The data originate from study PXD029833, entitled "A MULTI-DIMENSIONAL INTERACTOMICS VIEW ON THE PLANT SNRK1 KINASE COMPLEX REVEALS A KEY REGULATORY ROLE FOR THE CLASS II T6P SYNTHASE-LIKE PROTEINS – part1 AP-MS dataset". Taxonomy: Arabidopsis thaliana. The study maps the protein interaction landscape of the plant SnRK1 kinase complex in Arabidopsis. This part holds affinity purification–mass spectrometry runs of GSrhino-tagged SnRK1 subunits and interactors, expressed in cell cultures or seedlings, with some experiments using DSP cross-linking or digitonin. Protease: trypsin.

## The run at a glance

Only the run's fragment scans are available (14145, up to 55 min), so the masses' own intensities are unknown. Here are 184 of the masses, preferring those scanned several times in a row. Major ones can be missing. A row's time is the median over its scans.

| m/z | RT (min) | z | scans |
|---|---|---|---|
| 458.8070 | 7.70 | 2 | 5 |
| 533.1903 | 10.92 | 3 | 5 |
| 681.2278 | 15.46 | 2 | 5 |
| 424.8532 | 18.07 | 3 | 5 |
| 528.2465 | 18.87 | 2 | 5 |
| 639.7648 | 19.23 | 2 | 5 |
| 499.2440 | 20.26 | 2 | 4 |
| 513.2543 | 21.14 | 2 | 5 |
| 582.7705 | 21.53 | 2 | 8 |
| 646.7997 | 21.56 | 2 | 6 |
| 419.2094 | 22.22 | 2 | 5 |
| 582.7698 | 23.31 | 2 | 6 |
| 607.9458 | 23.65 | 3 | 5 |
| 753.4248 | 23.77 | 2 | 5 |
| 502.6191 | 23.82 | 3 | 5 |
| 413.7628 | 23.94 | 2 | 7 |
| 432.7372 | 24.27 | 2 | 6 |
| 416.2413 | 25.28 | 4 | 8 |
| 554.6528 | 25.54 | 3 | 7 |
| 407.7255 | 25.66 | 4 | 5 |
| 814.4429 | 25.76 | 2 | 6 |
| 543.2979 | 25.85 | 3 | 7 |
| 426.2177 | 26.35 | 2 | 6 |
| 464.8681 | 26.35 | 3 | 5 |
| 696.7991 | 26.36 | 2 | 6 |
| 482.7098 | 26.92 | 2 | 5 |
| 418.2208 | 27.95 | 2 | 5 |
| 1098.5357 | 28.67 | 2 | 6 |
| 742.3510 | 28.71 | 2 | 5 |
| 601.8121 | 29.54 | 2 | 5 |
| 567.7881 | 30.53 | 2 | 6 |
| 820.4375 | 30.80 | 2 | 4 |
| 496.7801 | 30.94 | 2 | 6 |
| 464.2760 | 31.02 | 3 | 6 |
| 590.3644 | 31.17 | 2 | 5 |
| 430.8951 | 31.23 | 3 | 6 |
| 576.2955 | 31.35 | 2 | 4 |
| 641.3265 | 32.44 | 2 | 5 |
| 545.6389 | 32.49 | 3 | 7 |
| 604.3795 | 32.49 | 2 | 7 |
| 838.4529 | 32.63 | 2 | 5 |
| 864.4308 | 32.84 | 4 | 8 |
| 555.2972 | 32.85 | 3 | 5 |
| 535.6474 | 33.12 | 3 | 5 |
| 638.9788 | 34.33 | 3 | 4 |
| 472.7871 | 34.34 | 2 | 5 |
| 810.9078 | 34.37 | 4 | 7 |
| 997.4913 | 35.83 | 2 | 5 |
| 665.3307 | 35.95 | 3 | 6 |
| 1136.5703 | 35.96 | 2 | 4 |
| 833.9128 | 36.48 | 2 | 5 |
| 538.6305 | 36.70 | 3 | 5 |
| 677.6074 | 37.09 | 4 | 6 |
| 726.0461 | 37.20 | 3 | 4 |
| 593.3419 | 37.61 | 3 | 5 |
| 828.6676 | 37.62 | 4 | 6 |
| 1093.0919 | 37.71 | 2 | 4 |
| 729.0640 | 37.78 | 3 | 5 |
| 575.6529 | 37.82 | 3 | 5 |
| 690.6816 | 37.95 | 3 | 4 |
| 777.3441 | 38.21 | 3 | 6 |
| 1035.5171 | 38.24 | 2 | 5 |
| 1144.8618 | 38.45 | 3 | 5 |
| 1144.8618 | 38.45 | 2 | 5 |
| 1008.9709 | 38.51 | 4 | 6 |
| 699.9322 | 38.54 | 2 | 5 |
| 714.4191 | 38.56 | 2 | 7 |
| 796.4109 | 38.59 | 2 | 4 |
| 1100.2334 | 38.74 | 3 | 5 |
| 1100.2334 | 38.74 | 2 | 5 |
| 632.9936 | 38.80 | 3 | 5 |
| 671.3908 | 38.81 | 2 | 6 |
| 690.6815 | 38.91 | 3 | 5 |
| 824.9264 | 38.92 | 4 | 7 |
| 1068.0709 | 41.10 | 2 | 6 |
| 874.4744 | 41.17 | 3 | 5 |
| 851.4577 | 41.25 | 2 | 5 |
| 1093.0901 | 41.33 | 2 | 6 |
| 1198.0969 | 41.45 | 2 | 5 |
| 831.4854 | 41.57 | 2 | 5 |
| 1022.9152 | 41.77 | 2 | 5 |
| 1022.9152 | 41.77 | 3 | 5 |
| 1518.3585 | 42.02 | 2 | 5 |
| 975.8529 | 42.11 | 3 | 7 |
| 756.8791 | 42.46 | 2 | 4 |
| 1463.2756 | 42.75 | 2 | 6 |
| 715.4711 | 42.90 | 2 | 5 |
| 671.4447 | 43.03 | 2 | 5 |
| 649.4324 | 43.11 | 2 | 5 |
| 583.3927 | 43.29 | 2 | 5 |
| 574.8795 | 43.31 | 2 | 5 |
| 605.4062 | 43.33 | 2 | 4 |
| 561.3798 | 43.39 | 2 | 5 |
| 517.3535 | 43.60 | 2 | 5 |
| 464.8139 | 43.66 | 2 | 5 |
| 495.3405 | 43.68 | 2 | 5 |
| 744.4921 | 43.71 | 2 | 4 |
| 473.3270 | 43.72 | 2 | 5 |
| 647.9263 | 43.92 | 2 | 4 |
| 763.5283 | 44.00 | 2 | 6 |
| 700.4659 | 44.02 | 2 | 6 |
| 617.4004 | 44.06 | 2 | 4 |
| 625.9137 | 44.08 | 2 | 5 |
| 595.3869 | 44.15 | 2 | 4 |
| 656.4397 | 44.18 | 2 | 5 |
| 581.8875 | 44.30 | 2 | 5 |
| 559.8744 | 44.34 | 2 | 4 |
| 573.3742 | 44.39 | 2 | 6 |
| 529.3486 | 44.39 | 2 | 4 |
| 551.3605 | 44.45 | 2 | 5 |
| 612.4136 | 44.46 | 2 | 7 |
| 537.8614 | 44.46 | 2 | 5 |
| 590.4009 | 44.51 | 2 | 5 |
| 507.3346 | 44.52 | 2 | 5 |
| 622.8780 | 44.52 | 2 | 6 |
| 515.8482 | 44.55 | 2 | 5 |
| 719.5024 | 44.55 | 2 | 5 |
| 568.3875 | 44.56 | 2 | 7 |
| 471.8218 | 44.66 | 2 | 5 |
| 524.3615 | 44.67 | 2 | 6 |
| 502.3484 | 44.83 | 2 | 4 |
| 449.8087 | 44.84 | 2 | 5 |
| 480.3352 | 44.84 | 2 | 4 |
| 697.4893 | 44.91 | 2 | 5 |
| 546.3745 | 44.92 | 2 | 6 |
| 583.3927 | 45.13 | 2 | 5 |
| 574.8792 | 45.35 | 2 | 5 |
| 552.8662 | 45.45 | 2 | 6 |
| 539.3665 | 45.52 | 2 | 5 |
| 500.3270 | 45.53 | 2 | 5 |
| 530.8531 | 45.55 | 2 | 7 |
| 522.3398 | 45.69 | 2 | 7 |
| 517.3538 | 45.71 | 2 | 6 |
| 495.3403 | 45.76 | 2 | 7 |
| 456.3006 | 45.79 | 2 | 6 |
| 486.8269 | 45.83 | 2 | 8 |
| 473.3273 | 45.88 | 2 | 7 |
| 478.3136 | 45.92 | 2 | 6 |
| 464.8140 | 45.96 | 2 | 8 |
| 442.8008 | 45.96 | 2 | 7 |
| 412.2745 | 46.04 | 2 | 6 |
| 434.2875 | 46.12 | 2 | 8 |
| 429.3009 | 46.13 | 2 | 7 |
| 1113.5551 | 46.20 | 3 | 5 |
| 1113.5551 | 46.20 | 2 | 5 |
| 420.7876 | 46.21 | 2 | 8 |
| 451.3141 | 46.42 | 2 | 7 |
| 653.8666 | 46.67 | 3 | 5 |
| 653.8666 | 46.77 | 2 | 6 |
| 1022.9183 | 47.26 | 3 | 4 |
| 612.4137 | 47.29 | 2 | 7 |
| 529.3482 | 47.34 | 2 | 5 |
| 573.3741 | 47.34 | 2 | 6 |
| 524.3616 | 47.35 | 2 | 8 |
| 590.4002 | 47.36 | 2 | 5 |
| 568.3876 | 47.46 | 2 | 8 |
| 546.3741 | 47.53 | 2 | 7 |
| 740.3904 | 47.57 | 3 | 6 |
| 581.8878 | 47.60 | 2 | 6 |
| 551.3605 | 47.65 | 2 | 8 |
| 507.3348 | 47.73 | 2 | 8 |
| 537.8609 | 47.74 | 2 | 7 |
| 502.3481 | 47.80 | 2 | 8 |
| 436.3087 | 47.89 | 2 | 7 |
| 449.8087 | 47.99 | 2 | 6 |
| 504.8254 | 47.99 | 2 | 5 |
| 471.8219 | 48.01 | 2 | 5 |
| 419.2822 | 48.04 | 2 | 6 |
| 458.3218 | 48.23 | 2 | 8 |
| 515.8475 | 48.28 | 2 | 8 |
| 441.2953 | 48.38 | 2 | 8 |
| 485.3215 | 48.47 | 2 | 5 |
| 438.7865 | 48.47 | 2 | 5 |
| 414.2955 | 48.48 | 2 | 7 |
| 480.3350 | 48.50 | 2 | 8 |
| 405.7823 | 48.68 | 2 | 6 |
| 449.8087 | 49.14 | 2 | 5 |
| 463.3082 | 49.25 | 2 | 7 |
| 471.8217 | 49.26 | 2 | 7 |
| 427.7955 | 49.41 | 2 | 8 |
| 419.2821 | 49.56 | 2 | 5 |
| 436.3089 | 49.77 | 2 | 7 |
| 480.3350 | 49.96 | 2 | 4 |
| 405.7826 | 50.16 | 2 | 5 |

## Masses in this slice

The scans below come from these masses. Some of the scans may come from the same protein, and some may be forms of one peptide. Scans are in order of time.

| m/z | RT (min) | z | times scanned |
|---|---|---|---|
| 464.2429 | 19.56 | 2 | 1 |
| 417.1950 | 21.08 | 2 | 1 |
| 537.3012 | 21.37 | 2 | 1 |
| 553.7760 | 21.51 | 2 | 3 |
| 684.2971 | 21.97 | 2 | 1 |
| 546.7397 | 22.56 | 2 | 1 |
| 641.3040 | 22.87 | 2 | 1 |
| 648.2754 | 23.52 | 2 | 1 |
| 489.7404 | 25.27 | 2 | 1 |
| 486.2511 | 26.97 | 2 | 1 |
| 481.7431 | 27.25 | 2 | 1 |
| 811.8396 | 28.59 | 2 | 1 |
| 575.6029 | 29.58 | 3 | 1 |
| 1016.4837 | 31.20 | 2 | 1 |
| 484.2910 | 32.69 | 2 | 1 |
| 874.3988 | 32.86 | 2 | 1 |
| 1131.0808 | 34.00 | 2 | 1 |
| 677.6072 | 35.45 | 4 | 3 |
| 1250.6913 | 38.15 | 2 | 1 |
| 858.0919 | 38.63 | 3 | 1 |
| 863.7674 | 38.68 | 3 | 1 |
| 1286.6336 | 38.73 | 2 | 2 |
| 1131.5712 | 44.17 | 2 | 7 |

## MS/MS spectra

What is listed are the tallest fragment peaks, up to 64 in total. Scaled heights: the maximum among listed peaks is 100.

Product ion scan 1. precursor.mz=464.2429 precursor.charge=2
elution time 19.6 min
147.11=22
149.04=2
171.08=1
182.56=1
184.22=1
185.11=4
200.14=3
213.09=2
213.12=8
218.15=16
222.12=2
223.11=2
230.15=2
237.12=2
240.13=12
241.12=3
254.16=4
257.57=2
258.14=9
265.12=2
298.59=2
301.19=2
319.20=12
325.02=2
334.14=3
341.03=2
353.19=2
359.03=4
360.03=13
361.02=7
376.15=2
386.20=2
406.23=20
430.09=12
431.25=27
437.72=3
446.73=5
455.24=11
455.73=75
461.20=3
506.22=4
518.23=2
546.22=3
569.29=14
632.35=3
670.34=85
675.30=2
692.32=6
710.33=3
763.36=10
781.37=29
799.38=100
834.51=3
Explained peaks: [(147.11, "y1"), (218.15, "y2"), (319.20, "y3"), (406.23, "y4"), (569.29, "y5"), (670.34, "y6"), (799.38, "y7"), (258.14, "b2"), (710.33, "b6"), (781.37, "b7"), (200.14, "y2-H2O"), (301.19, "y3-H2O"), (240.13, "b2-H2O"), (241.12, "b2-NH3"), (692.32, "b6-H2O"), (763.36, "b7-H2O"), (230.15, "a2"), (455.24, "parent-H2O++"), (455.73, "parent-NH3++"), (237.12, "internal TY-CO"), (265.12, "internal TY")]
Top candidate: KETYSTAK
Confidence: 0.99

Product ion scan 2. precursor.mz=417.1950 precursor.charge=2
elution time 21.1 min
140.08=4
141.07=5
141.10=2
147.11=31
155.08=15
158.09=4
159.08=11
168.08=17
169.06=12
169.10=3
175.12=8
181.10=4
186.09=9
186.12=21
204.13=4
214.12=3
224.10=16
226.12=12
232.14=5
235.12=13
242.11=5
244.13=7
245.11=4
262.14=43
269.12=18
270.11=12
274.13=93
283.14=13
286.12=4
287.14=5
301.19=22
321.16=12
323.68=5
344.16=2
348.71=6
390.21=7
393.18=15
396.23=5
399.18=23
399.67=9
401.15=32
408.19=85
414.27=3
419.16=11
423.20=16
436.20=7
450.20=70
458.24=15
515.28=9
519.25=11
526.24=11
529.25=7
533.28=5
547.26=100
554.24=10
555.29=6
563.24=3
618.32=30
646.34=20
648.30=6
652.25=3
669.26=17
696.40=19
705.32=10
Explained peaks: [(147.11, "y1"), (262.14, "y2"), (393.18, "y3"), (450.20, "y4"), (547.26, "y5"), (274.13, "y5++"), (648.30, "y6"), (705.32, "y7"), (186.09, "b2"), (287.14, "b3"), (244.13, "y2-H2O"), (245.11, "y2-NH3"), (529.25, "y5-H2O"), (344.16, "y7-H2O++"), (168.08, "b2-H2O"), (169.06, "b2-NH3"), (269.12, "b3-H2O"), (270.11, "b3-NH3"), (423.20, "b5-H2O"), (554.24, "b6-H2O"), (669.26, "b7-H2O"), (158.09, "a2"), (408.19, "parent-H2O++"), (141.07, "internal GT-H2O"), (155.08, "internal PG"), (159.08, "internal GT"), (286.12, "internal PGM"), (401.15, "internal PGMD")]
Top candidate: QGTPGMDK
Confidence: 0.99

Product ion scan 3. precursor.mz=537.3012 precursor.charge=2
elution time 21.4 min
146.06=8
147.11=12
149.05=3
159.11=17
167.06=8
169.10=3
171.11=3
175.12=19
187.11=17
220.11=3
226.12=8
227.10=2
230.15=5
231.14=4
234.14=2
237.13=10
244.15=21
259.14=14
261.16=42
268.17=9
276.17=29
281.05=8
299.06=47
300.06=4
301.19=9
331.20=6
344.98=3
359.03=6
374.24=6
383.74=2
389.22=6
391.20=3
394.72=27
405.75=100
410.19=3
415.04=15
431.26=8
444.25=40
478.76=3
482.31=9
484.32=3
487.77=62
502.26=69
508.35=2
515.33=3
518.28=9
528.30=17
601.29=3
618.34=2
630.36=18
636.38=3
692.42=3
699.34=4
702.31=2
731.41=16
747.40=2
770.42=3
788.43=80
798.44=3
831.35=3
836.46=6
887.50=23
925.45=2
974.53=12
Explained peaks: [(175.12, "y1"), (276.17, "y2"), (502.26, "y4"), (630.36, "y5"), (731.41, "y6"), (788.43, "y7"), (394.72, "y7++"), (887.50, "y8"), (974.53, "y9"), (487.77, "y9++"), (187.11, "b2"), (444.25, "b5"), (798.44, "b8"), (259.14, "y2-NH3"), (770.42, "y7-H2O"), (478.76, "y9-H2O++"), (169.10, "b2-H2O"), (268.17, "b3-H2O"), (159.11, "a2"), (528.30, "parent-H2O++"), (227.10, "internal PE"), (230.15, "internal TK")]
Top candidate: VSVGTKPETR
Confidence: 0.99

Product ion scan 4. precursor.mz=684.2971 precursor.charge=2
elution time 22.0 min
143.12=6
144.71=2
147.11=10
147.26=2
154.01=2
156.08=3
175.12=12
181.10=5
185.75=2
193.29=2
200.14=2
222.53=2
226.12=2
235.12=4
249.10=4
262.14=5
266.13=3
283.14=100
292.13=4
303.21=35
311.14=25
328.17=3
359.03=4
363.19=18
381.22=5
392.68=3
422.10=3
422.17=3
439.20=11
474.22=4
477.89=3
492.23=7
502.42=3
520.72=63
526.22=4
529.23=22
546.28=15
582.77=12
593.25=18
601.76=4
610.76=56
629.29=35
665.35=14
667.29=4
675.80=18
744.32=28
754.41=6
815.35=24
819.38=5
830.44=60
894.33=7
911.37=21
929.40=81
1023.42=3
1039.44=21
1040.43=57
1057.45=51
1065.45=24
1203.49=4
Explained peaks: [(147.11, "y1"), (262.14, "y2"), (363.19, "y3"), (492.23, "y4"), (629.29, "y5"), (744.32, "y6"), (815.35, "y7"), (929.40, "y8"), (1057.45, "y9"), (529.23, "y9++"), (610.76, "y10++"), (311.14, "b2"), (439.20, "b3"), (474.22, "y4-H2O"), (1039.44, "y9-H2O"), (1040.43, "y9-NH3"), (520.72, "y9-NH3++"), (601.76, "y10-H2O++"), (422.17, "b3-NH3"), (283.14, "a2"), (292.13, "internal YQ")]
Top candidate: FYQNADHETDK
Confidence: 0.99

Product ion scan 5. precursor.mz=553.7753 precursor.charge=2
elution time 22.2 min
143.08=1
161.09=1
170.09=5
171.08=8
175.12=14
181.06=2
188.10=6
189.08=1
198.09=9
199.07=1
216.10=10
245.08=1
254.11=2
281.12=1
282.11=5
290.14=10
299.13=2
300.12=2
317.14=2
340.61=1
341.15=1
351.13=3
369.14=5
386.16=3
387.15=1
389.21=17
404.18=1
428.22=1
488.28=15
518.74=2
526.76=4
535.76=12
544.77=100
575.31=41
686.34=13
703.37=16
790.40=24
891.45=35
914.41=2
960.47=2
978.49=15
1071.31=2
Explained peaks: [(175.12, "y1"), (290.14, "y2"), (389.21, "y3"), (488.28, "y4"), (575.31, "y5"), (703.37, "y6"), (790.40, "y7"), (891.45, "y8"), (978.49, "y9"), (216.10, "b2"), (317.14, "b3"), (404.18, "b4"), (686.34, "y6-NH3"), (960.47, "y9-H2O"), (198.09, "b2-H2O"), (199.07, "b2-NH3"), (299.13, "b3-H2O"), (300.12, "b3-NH3"), (386.16, "b4-H2O"), (387.15, "b4-NH3"), (914.41, "b9-H2O"), (188.10, "a2"), (544.77, "parent-H2O++")]
Top candidate: QSTSQSVVDR
Confidence: 0.99

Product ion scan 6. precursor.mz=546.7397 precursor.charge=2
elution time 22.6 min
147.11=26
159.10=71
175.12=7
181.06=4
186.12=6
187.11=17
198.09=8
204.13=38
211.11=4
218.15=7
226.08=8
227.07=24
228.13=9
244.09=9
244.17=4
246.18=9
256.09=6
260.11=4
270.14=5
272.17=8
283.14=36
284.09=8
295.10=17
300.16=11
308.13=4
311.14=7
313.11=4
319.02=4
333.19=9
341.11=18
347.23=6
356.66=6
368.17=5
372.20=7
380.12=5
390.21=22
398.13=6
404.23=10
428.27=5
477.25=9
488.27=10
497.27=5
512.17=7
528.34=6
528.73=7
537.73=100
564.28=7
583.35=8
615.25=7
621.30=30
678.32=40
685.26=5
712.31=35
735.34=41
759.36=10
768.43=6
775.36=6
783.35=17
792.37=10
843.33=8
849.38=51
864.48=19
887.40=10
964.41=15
Explained peaks: [(147.11, "y1"), (204.13, "y2"), (390.21, "y3"), (477.25, "y4"), (564.28, "y5"), (621.30, "y6"), (678.32, "y7"), (735.34, "y8"), (368.17, "y8++"), (792.37, "y9"), (849.38, "y10"), (964.41, "y11"), (244.09, "b2"), (186.12, "y2-H2O"), (187.11, "y2-NH3"), (372.20, "y3-H2O"), (226.08, "b2-H2O"), (227.07, "b2-NH3"), (284.09, "b3-NH3"), (341.11, "b4-NH3"), (398.13, "b5-NH3"), (512.17, "b7-NH3"), (685.26, "b9-H2O"), (537.73, "parent-H2O++")]
Top candidate: QDGGGGGSSWGK
Confidence: 0.99

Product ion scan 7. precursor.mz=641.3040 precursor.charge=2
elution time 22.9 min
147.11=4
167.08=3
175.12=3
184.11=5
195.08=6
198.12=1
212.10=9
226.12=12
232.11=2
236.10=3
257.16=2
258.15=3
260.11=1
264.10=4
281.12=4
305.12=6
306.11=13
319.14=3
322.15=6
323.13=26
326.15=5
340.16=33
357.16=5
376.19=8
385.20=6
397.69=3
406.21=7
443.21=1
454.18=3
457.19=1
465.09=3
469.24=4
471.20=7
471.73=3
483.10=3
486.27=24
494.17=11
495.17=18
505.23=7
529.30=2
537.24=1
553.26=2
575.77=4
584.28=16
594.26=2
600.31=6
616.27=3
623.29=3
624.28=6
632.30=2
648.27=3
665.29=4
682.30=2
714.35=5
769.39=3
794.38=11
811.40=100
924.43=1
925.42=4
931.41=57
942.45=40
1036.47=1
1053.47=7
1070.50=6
Explained peaks: [(147.11, "y1"), (486.27, "y4"), (600.31, "y5"), (714.35, "y6"), (811.40, "y7"), (406.21, "y7++"), (942.45, "y8"), (471.73, "y8++"), (1070.50, "y9"), (584.28, "y10++"), (212.10, "b2"), (340.16, "b3"), (471.20, "b4"), (682.30, "b6"), (257.16, "y2-H2O"), (258.15, "y2-NH3"), (469.24, "y4-NH3"), (794.38, "y7-NH3"), (397.69, "y7-NH3++"), (925.42, "y8-NH3"), (1053.47, "y9-NH3"), (575.77, "y10-NH3++"), (195.08, "b2-NH3"), (322.15, "b3-H2O"), (323.13, "b3-NH3"), (454.18, "b4-NH3"), (184.11, "a2"), (443.21, "a4"), (632.30, "parent-H2O++"), (198.12, "internal PQ-CO"), (226.12, "internal PQ"), (232.11, "internal QM-CO"), (260.11, "internal QM"), (326.15, "internal PNN"), (357.16, "internal PQM"), (537.24, "internal PNNPN"), (665.29, "internal PNNPNQ")]
Top candidate: NPQMPNNPNQK
Confidence: 0.99

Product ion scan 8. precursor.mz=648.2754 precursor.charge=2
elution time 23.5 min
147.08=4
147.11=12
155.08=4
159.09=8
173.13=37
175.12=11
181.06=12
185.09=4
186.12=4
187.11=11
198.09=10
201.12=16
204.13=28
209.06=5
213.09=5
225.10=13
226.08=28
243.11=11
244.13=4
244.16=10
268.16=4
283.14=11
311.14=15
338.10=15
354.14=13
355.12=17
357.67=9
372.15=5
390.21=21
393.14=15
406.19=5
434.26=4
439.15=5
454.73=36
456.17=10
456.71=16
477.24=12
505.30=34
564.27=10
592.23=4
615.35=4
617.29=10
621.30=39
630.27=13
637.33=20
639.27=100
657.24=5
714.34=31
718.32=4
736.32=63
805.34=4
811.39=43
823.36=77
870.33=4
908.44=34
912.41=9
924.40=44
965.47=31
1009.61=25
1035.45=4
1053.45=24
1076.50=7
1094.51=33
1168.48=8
Explained peaks: [(147.11, "y1"), (204.13, "y2"), (390.21, "y3"), (477.24, "y4"), (564.27, "y5"), (621.30, "y6"), (736.32, "y7"), (823.36, "y8"), (924.40, "y9"), (1053.45, "y10"), (243.11, "b2"), (372.15, "b3"), (186.12, "y2-H2O"), (187.11, "y2-NH3"), (805.34, "y8-H2O"), (225.10, "b2-H2O"), (226.08, "b2-NH3"), (354.14, "b3-H2O"), (355.12, "b3-NH3"), (456.17, "b4-NH3"), (657.24, "b6-H2O"), (639.27, "parent-H2O++"), (159.09, "Imm-W")]
Top candidate: QNETSN[+0.9840]GSSWGK
Confidence: 0.99

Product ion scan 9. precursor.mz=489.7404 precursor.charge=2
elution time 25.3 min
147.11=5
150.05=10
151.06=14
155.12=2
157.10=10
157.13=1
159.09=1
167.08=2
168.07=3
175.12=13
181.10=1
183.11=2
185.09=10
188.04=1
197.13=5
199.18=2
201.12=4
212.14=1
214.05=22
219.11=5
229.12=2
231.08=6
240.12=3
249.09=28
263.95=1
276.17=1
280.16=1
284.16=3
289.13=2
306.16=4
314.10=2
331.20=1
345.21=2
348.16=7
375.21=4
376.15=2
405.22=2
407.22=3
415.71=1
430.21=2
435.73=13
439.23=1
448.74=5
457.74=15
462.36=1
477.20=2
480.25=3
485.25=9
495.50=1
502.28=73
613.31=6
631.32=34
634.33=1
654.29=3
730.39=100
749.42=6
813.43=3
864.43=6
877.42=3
Explained peaks: [(175.12, "y1"), (306.16, "y2"), (405.22, "y3"), (502.28, "y4"), (631.32, "y5"), (730.39, "y6"), (877.42, "y7"), (249.09, "b2"), (348.16, "b3"), (477.20, "b4"), (289.13, "y2-NH3"), (485.25, "y4-NH3"), (613.31, "y5-H2O"), (813.43, "y7-CH4SO"), (430.21, "y7-H2O++"), (185.09, "b2-CH4SO"), (231.08, "b2-H2O"), (284.16, "b3-CH4SO"), (457.74, "parent-CH4SO++"), (197.13, "internal PV"), (201.12, "internal VE-CO"), (229.12, "internal VE"), (376.15, "internal M[+15.9949]VE")]
Top candidate: TM[+15.9949]VEPVMR
Confidence: 0.99

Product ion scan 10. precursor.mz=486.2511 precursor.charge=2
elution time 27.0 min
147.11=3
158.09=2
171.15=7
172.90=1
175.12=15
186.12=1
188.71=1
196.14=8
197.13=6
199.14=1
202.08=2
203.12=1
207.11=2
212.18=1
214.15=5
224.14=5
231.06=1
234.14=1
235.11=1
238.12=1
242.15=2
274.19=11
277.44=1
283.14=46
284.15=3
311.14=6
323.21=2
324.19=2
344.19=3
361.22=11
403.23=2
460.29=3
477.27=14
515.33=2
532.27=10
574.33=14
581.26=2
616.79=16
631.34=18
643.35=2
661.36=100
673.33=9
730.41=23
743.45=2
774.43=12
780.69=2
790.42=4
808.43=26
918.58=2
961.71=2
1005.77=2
Explained peaks: [(175.12, "y1"), (274.19, "y2"), (361.22, "y3"), (460.29, "y4"), (574.33, "y5"), (661.36, "y6"), (808.43, "y7"), (311.14, "b2"), (158.09, "y1-NH3"), (344.19, "y3-NH3"), (643.35, "y6-H2O"), (790.42, "y7-H2O"), (283.14, "a2"), (202.08, "internal SN"), (207.11, "internal FS-CO"), (235.11, "internal FS")]
Top candidate: YFSNVSVR
Confidence: 0.99

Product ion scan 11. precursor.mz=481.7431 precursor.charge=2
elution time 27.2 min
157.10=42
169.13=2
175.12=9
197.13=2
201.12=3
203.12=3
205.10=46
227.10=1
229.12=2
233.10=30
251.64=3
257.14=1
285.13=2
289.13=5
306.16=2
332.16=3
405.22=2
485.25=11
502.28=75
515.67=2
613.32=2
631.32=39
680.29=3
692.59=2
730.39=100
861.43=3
Against scan 9, this peptide measures about 15.99 Da lighter. The peaks in common include that scan's y1, y2, y3, y4, y5 and y6. Moved by the same mass: scan 9's b2 to 233.10, b3 to 332.16, y7 to 861.43.
Explained peaks: [(175.12, "y1"), (306.16, "y2"), (405.22, "y3"), (502.28, "y4"), (251.64, "y4++"), (631.32, "y5"), (730.39, "y6"), (861.43, "y7"), (233.10, "b2"), (332.16, "b3"), (289.13, "y2-NH3"), (485.25, "y4-NH3"), (613.32, "y5-H2O"), (205.10, "a2"), (169.13, "internal PV-CO"), (197.13, "internal PV"), (201.12, "internal VE-CO"), (229.12, "internal VE")]
Top candidate: TMVEPVMR
Confidence: 0.99

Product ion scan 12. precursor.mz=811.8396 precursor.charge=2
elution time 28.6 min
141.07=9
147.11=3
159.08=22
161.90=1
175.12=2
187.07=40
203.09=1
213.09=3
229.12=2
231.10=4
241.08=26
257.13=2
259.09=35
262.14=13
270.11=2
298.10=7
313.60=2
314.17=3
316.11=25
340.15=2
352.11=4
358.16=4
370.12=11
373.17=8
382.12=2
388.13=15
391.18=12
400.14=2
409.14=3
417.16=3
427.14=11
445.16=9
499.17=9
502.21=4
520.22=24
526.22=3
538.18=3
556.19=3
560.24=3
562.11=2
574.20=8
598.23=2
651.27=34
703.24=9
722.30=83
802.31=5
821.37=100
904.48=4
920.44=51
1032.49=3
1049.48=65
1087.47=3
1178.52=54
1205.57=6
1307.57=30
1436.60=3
Explained peaks: [(147.11, "y1"), (262.14, "y2"), (391.18, "y3"), (520.22, "y4"), (651.27, "y5"), (722.30, "y6"), (821.37, "y7"), (920.44, "y8"), (1049.48, "y9"), (1178.52, "y10"), (1307.57, "y11"), (1436.60, "y12"), (187.07, "b2"), (316.11, "b3"), (445.16, "b4"), (574.20, "b5"), (703.24, "b6"), (802.31, "b7"), (373.17, "y3-H2O"), (502.21, "y4-H2O"), (298.10, "b3-H2O"), (427.14, "b4-H2O"), (556.19, "b5-H2O"), (159.08, "a2"), (417.16, "a4"), (203.09, "internal AM"), (229.12, "internal EV"), (231.10, "internal EE-CO"), (241.08, "internal EE-H2O"), (259.09, "internal EE"), (358.16, "internal EEV"), (370.12, "internal EEE-H2O"), (388.13, "internal EEE")]
Top candidate: GEEEEEVVAMEEDK
Confidence: 0.99

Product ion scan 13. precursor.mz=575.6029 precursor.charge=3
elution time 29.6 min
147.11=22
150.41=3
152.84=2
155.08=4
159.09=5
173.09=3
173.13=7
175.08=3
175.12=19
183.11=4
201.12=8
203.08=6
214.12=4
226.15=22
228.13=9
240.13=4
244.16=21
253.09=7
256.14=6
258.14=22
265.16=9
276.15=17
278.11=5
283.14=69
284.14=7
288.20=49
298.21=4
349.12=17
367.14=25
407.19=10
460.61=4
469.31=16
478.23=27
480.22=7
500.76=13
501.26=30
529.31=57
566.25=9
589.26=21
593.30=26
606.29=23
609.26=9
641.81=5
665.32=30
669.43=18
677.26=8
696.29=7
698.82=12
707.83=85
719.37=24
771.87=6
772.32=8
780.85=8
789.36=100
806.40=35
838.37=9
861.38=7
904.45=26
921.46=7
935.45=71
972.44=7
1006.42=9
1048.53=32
Explained peaks: [(147.11, "y1"), (276.15, "y2"), (407.19, "y3"), (478.23, "y4"), (606.29, "y5"), (719.37, "y6"), (806.40, "y7"), (935.45, "y8"), (1048.53, "y9"), (593.30, "y10++"), (707.83, "y12++"), (789.36, "y13++"), (677.26, "b5"), (1006.42, "b8"), (258.14, "y2-H2O"), (589.26, "y5-NH3"), (641.81, "y11-H2O++"), (283.14, "a2"), (173.13, "internal SL-CO"), (183.11, "internal SL-H2O"), (201.12, "internal SL"), (203.08, "internal AM"), (253.09, "internal DH"), (278.11, "internal YN"), (367.14, "internal NDH"), (480.22, "internal NDHL")]
Top candidate: FYNDHLESLQAMEK
Confidence: 0.99

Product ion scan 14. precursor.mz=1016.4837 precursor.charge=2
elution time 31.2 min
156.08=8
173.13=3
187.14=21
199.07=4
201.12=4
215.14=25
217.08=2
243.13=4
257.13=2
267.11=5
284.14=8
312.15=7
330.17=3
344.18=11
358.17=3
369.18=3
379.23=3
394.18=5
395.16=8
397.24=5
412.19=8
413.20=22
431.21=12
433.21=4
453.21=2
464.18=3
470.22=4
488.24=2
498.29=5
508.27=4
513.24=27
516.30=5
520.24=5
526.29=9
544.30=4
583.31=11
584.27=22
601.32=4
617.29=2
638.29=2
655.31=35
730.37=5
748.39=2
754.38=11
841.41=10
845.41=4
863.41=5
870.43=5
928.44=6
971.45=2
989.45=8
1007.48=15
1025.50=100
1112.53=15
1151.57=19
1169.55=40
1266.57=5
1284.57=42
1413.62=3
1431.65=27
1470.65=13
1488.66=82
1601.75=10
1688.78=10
Explained peaks: [(156.08, "y1"), (412.19, "y3"), (513.24, "y4"), (584.27, "y5"), (655.31, "y6"), (754.38, "y7"), (841.41, "y8"), (928.44, "y9"), (1025.50, "y10"), (1112.53, "y11"), (1169.55, "y12"), (1284.57, "y13"), (1431.65, "y14"), (1488.66, "y15"), (1601.75, "y16"), (1688.78, "y17"), (215.14, "b2"), (344.18, "b3"), (431.21, "b4"), (544.30, "b5"), (601.32, "b6"), (748.39, "b7"), (863.41, "b8"), (267.11, "y2-NH3"), (394.18, "y3-H2O"), (638.29, "y6-NH3"), (1266.57, "y13-H2O"), (1470.65, "y15-H2O"), (413.20, "b4-H2O"), (526.29, "b5-H2O"), (583.31, "b6-H2O"), (730.37, "b7-H2O"), (845.41, "b8-H2O"), (989.45, "b10-H2O"), (187.14, "a2"), (516.30, "a5"), (173.13, "internal SL-CO"), (199.07, "internal ES-H2O"), (201.12, "internal SL"), (217.08, "internal ES"), (243.13, "internal LE"), (257.13, "internal QQ"), (312.15, "internal LES-H2O"), (330.17, "internal LES"), (358.17, "internal TQQ"), (433.21, "internal LGFD")]
Top candidate: TLESLGFDGSPSSVAATQQH
Confidence: 0.99

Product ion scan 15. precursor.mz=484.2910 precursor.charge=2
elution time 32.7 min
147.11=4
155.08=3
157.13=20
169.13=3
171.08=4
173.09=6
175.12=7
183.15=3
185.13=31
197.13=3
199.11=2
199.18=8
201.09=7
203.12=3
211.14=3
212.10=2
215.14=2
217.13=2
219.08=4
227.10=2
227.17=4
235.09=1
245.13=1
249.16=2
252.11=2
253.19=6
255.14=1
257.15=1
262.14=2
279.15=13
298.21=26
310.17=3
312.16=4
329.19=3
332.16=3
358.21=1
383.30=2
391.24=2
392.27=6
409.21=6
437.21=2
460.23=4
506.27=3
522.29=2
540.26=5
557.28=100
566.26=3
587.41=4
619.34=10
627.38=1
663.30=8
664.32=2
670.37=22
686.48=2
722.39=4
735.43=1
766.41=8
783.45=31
Explained peaks: [(175.12, "y1"), (329.19, "y3"), (460.23, "y4"), (557.28, "y5"), (279.15, "y5++"), (670.37, "y6"), (783.45, "y7"), (185.13, "b2"), (298.21, "b3"), (255.14, "y2-NH3"), (312.16, "y3-NH3"), (540.26, "y5-NH3"), (157.13, "a2"), (155.08, "internal GP"), (183.15, "internal IP-CO"), (199.18, "internal LL-CO"), (211.14, "internal IP"), (227.17, "internal LL")]
Top candidate: ALLIPMGPR
Confidence: 0.99

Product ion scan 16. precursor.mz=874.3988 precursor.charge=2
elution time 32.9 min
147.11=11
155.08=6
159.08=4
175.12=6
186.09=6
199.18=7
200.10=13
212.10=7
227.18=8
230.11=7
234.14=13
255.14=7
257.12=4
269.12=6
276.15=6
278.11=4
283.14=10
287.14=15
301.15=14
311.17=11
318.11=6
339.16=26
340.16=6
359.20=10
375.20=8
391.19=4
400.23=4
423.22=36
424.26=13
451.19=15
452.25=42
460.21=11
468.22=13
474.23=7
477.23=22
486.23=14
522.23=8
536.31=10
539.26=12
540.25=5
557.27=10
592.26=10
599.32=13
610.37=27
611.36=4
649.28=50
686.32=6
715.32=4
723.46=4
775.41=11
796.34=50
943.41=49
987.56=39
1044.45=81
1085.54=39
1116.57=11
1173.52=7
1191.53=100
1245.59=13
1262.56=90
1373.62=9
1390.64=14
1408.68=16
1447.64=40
Explained peaks: [(147.11, "y1"), (234.14, "y2"), (477.23, "y4"), (592.26, "y5"), (649.28, "y6"), (796.34, "y7"), (943.41, "y8"), (1044.45, "y9"), (1191.53, "y10"), (1262.56, "y11"), (1390.64, "y12"), (1447.64, "y13"), (200.10, "b3"), (301.15, "b4"), (486.23, "b6"), (557.27, "b7"), (460.21, "y4-NH3"), (1173.52, "y10-H2O"), (715.32, "y13-H2O++"), (283.14, "b4-H2O"), (340.16, "b5-H2O"), (468.22, "b6-H2O"), (539.26, "b7-H2O"), (540.25, "b7-NH3"), (686.32, "b8-H2O"), (186.09, "internal GQ"), (212.10, "internal GAT-H2O"), (230.11, "internal GAT"), (257.12, "internal GQA"), (269.12, "internal TGQ-H2O"), (287.14, "internal TGQ")]
Top candidate: AGATGQAFTFFGDQDSK
Confidence: 0.99

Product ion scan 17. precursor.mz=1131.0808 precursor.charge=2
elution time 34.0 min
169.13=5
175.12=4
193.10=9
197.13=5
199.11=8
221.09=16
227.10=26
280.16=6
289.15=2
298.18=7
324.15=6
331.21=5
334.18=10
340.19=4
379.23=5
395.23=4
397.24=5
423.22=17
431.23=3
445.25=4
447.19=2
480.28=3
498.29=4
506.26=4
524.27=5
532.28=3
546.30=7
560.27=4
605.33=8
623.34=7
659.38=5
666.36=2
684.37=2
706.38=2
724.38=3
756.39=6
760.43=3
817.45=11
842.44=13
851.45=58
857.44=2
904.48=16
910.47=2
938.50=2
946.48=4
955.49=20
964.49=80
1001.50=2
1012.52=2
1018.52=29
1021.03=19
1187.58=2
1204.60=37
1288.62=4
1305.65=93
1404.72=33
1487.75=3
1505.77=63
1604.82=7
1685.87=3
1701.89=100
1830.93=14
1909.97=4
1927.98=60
Explained peaks: [(175.12, "y1"), (331.21, "y3"), (445.25, "y4"), (546.30, "y5"), (659.38, "y6"), (760.43, "y7"), (817.45, "y8"), (904.48, "y9"), (1018.52, "y10"), (1204.60, "y11"), (1305.65, "y12"), (1404.72, "y13"), (1505.77, "y14"), (1604.82, "y15"), (1701.89, "y16"), (851.45, "y16++"), (1830.93, "y17"), (1927.98, "y18"), (964.49, "y18++"), (1021.03, "y19++"), (221.09, "b2"), (334.18, "b3"), (431.23, "b4"), (560.27, "b5"), (756.39, "b7"), (857.44, "b8"), (1001.50, "y10-NH3"), (1187.58, "y11-NH3"), (1288.62, "y12-NH3"), (1487.75, "y14-H2O"), (842.44, "y16-H2O++"), (1909.97, "y18-H2O"), (955.49, "y18-H2O++"), (1012.52, "y19-NH3++"), (938.50, "b9-H2O"), (193.10, "a2"), (532.28, "a5"), (169.13, "internal PV-CO"), (197.13, "internal PV"), (199.11, "internal PE-CO"), (227.10, "internal PE"), (280.16, "internal PVT-H2O"), (298.18, "internal PVT"), (324.15, "internal PEP"), (340.19, "internal LPE"), (397.24, "internal PVTV"), (423.22, "internal PEPV"), (498.29, "internal PVTVT"), (524.27, "internal PEPVT"), (623.34, "internal PEPVTV"), (684.37, "internal PVTVTW")]
Top candidate: GYLPEPVTVTWNSGTLTNGVR
Confidence: 0.99

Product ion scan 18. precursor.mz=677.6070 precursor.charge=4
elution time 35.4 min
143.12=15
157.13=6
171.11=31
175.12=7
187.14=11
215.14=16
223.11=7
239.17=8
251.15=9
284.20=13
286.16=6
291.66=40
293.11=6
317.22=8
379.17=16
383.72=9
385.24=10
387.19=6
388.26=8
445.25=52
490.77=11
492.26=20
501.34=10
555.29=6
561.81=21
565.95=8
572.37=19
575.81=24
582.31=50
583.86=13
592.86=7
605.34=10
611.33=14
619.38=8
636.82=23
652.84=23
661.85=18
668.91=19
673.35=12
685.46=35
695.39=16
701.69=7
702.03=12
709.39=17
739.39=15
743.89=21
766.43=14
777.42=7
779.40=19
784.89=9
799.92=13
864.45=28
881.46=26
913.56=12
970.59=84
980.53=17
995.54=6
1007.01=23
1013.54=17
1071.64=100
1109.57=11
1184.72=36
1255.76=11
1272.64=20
Explained peaks: [(175.12, "y1"), (445.25, "y5"), (582.31, "y6"), (291.66, "y6++"), (695.39, "y7"), (766.43, "y8"), (383.72, "y8++"), (881.46, "y9"), (980.53, "y10"), (490.77, "y10++"), (1109.57, "y11"), (555.29, "y11++"), (1272.64, "y12"), (636.82, "y12++"), (743.89, "y14++"), (779.40, "y15++"), (701.69, "y20+++"), (739.39, "y21+++"), (379.17, "b3"), (492.26, "b4"), (605.34, "b5"), (1013.54, "b9"), (575.81, "b10++"), (611.33, "b11++"), (661.85, "b12++"), (799.92, "b14++"), (864.45, "b15++"), (1007.01, "b18++"), (995.54, "b9-H2O"), (652.84, "b12-H2O++"), (709.39, "b13-H2O++"), (673.35, "parent-NH3++++"), (187.14, "internal TL-CO"), (215.14, "internal TL"), (251.15, "internal HL"), (293.11, "internal YE"), (702.03, "y20+++ 13C")]
Top candidate: [+42.0106]-AQHLLHGTLHATIYEVDALHGGGVR
Confidence: 0.99

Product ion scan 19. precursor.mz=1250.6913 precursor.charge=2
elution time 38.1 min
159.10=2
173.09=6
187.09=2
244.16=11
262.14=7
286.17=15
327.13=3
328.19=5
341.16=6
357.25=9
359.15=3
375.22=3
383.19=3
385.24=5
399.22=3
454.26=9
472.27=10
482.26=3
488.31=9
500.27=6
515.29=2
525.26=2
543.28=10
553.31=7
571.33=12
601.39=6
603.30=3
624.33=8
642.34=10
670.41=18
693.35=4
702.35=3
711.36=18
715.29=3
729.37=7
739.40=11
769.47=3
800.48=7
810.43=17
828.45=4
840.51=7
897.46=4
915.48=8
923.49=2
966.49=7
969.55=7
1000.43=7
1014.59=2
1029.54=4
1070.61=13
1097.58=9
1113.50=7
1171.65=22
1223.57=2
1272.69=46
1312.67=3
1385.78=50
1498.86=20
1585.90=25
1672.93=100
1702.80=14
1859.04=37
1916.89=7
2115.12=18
Explained peaks: [(244.16, "y2"), (357.25, "y3"), (472.27, "y4"), (670.41, "y6"), (769.47, "y7"), (840.51, "y8"), (969.55, "y9"), (1070.61, "y10"), (1171.65, "y11"), (1272.69, "y12"), (1385.78, "y13"), (1498.86, "y14"), (1585.90, "y15"), (1672.93, "y16"), (1859.04, "y18"), (173.09, "b2"), (286.17, "b3"), (385.24, "b4"), (500.27, "b5"), (642.34, "b7"), (729.37, "b8"), (828.45, "b9"), (915.48, "b10"), (454.26, "y4-H2O"), (482.26, "b5-H2O"), (624.33, "b7-H2O"), (711.36, "b8-H2O"), (810.43, "b9-H2O"), (897.46, "b10-H2O"), (1097.58, "b12-H2O"), (328.19, "internal LVD"), (399.22, "internal ALVD")]
Top candidate: TALVDAASVSSLLTTTEAVVVDLPK
Confidence: 0.99

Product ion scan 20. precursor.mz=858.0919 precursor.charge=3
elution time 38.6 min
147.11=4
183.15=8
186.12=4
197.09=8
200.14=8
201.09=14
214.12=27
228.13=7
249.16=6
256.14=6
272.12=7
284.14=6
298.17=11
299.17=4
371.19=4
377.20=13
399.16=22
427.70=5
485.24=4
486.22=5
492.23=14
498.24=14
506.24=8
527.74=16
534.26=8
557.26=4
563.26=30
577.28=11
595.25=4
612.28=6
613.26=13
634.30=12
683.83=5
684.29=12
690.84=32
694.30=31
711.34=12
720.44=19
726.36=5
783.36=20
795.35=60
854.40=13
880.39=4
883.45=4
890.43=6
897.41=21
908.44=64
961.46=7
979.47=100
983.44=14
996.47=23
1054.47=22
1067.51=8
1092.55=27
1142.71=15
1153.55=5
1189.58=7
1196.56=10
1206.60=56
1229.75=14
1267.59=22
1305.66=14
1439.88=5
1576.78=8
Explained peaks: [(147.11, "y1"), (377.20, "y3"), (506.24, "y4"), (563.26, "y5"), (694.30, "y6"), (795.35, "y7"), (908.44, "y8"), (979.47, "y9"), (1092.55, "y10"), (1206.60, "y11"), (1305.66, "y12"), (1576.78, "y15"), (214.12, "b2"), (612.28, "b5"), (711.34, "b6"), (897.41, "b8"), (996.47, "b9"), (1067.51, "b10"), (1196.56, "b11"), (1267.59, "b12"), (961.46, "y9-H2O"), (1189.58, "y11-NH3"), (197.09, "b2-NH3"), (595.25, "b5-NH3"), (880.39, "b8-NH3"), (186.12, "a2"), (200.14, "internal NL-CO"), (201.09, "internal AE"), (228.13, "internal NL"), (256.14, "internal PW-CO"), (272.12, "internal AEA"), (284.14, "internal PW"), (371.19, "internal AVAE"), (399.16, "internal PWD"), (613.26, "internal PWDVD"), (684.29, "internal PWDVDA")]
Top candidate: VNPWDVDAVAEAVNLALTMGETEK
Confidence: 0.99

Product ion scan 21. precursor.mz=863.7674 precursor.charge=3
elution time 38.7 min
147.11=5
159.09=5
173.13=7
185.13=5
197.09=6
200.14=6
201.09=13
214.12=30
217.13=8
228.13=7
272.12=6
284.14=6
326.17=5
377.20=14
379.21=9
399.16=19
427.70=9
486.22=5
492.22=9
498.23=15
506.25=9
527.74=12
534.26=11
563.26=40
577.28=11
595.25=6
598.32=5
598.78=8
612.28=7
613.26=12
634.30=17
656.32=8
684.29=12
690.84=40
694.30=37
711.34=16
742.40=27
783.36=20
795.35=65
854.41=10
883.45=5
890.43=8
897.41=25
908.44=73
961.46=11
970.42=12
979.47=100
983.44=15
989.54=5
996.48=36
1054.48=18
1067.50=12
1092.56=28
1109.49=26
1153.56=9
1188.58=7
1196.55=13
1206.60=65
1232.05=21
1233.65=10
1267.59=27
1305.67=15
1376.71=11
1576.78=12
Explained peaks: [(147.11, "y1"), (377.20, "y3"), (506.25, "y4"), (563.26, "y5"), (694.30, "y6"), (795.35, "y7"), (908.44, "y8"), (979.47, "y9"), (1092.56, "y10"), (1206.60, "y11"), (1305.67, "y12"), (1376.71, "y13"), (1576.78, "y15"), (214.12, "b2"), (890.43, "y8-H2O"), (961.46, "y9-H2O"), (1188.58, "y11-H2O"), (197.09, "b2-NH3"), (185.13, "internal LA"), (200.14, "internal NL-CO"), (201.09, "internal AE"), (228.13, "internal NL"), (272.12, "internal AEA"), (159.09, "Imm-W")]
Top candidate: VNPW[+15.9949]DVDAVAEAVNLALTMGETEK picked at isotope +1
Confidence: 0.80
Close rivals: VNP[+15.9949]WDVDAVAEAVNLALTMGETEK picked at isotope +1 (0.10)
These differ only in where the modification sits.

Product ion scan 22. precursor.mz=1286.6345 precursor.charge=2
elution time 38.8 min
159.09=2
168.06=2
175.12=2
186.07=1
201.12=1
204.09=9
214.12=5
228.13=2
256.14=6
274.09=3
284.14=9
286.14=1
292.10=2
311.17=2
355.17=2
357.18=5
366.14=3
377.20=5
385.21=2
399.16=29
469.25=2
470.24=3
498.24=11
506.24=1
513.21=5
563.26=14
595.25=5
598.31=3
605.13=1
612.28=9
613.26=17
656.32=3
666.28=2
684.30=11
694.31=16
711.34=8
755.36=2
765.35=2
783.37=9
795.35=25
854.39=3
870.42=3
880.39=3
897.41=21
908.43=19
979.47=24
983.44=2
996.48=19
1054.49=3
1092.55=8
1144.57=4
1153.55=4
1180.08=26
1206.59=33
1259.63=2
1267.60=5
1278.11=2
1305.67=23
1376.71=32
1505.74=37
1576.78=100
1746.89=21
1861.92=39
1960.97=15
The same neutral mass as scan 20, at another charge and at about the same time. The peaks in common include scan 20's y6, y7, y8, y9, y10, y11, y12 and y15.
Explained peaks: [(377.20, "y3"), (506.24, "y4"), (563.26, "y5"), (694.31, "y6"), (795.35, "y7"), (908.43, "y8"), (979.47, "y9"), (1092.55, "y10"), (1206.59, "y11"), (1305.67, "y12"), (1376.71, "y13"), (1505.74, "y14"), (1576.78, "y15"), (1746.89, "y17"), (1861.92, "y18"), (1960.97, "y19"), (1180.08, "y22++"), (214.12, "b2"), (311.17, "b3"), (612.28, "b5"), (711.34, "b6"), (897.41, "b8"), (996.48, "b9"), (1267.60, "b12"), (595.25, "b5-NH3"), (880.39, "b8-NH3"), (1278.11, "parent-NH3++"), (228.13, "internal NL"), (256.14, "internal PW-CO"), (284.14, "internal PW"), (286.14, "internal VDA"), (357.18, "internal DAVA"), (385.21, "internal VDAV"), (399.16, "internal PWD"), (498.24, "internal PWDV"), (513.21, "internal NPWD"), (613.26, "internal PWDVD"), (684.30, "internal PWDVDA"), (159.09, "Imm-W")]
Top candidate: VNPWDVDAVAEAVNLALTMGETEK
Confidence: 0.99

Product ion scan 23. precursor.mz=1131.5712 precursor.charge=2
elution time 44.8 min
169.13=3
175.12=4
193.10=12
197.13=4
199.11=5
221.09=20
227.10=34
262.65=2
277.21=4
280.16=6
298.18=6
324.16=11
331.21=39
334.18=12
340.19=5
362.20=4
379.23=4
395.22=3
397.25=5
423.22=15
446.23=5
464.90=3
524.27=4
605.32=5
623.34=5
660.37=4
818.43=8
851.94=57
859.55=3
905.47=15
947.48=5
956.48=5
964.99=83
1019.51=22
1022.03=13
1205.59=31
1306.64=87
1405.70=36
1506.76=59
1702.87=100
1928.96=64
Against scan 17, the neutral mass is about 0.98 Da heavier. Shared peaks include scan 17's b2, b3, y1 and y3. Shifted by that mass: scan 17's y4 to 446.23, y6 to 660.37, y8 to 818.43, y9 to 905.47, y10 to 1019.51.
Explained peaks: [(175.12, "y1"), (331.21, "y3"), (446.23, "y4"), (660.37, "y6"), (818.43, "y8"), (905.47, "y9"), (1019.51, "y10"), (1205.59, "y11"), (1306.64, "y12"), (1405.70, "y13"), (1506.76, "y14"), (1702.87, "y16"), (851.94, "y16++"), (1928.96, "y18"), (964.99, "y18++"), (221.09, "b2"), (334.18, "b3"), (193.10, "a2"), (169.13, "internal PV-CO"), (197.13, "internal PV"), (199.11, "internal PE-CO"), (227.10, "internal PE"), (280.16, "internal PVT-H2O"), (298.18, "internal PVT"), (324.16, "internal PEP"), (340.19, "internal LPE"), (423.22, "internal PEPV"), (524.27, "internal PEPVT"), (623.34, "internal PEPVTV")]
Top candidate: GYLPEPVTVTWNSGTLTN[+0.9840]GVR
Confidence: 0.99

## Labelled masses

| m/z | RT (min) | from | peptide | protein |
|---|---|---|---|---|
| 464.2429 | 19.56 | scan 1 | KETYSTAK | TPS9 |
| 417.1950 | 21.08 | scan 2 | QGTPGMDK | TPS9 |
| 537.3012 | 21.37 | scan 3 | VSVGTKPETR | SAM domain-containing protein (A0A654G969) |
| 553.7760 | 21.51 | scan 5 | QSTSQSVVDR | Uncharacterized protein (Q9FMN9) |
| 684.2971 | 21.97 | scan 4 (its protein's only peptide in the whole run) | FYQNADHETDK | rRNA-processing protein FYV7 (A0A178V3M5) (rests on one peptide) |
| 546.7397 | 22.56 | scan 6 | QDGGGGGSSWGK | RDM3 |
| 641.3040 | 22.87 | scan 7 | NPQMPNNPNQK | HIPP33 |
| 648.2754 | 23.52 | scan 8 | QNETSN[+0.9840]GSSWGK | RDM3 |
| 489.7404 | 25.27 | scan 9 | TM[+15.9949]VEPVMR | TPS9 |
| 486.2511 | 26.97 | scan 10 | YFSNVSVR | Expressed protein (Q9SJL4) |
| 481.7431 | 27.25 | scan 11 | TMVEPVMR | TPS9 |
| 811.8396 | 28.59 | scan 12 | GEEEEEVVAMEEDK | Nucleolar protein 56 (A0A178WNA8) |
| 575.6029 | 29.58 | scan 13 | FYNDHLESLQAMEK | FLXL2 |
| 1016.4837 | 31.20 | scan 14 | TLESLGFDGSPSSVAATQQH | AHL13 |
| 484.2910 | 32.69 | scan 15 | ALLIPMGPR | SAM domain-containing protein (A0A654G969) |
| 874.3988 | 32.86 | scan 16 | AGATGQAFTFFGDQDSK | RH14 |
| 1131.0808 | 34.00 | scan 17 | GYLPEPVTVTWNSGTLTNGVR | - |
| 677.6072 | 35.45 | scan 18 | [+42.0106]-AQHLLHGTLHATIYEVDALHGGGVR | PLDALPHA1 |
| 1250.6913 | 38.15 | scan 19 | TALVDAASVSSLLTTTEAVVVDLPK | CPN60 |
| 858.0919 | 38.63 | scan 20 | VNPWDVDAVAEAVNLALTMGETEK | TPS9 |
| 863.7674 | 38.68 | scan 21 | VNPW[+15.9949]DVDAVAEAVNLALTMGETEK picked at isotope +1 (site uncertain) | TPS9 |
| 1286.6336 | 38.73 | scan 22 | VNPWDVDAVAEAVNLALTMGETEK | TPS9 |
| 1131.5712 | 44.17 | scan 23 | GYLPEPVTVTWNSGTLTN[+0.9840]GVR | - |

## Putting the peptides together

- Scans 1, 2, 9, 11, 20, 21 and 22: 4 peptides of Probable alpha,alpha-trehalose-phosphate synthase [UDP-forming] 9 (TPS9, Q9LRA7). These scans cover residues 391-398, 455-462, 494-517 and 683-690 of its 867 residues.
- Scans 3 and 15: 2 peptides of SAM domain-containing protein (AN1_LOCUS25114, A0A654G969). These scans cover residues 123-132 and 186-194 of its 206 residues.
- Scans 6 and 8: 2 peptides of Protein RNA-directed DNA methylation 3 (RDM3, F4JW79). These scans cover residues 1244-1255 and 1269-1280 of its 1493 residues.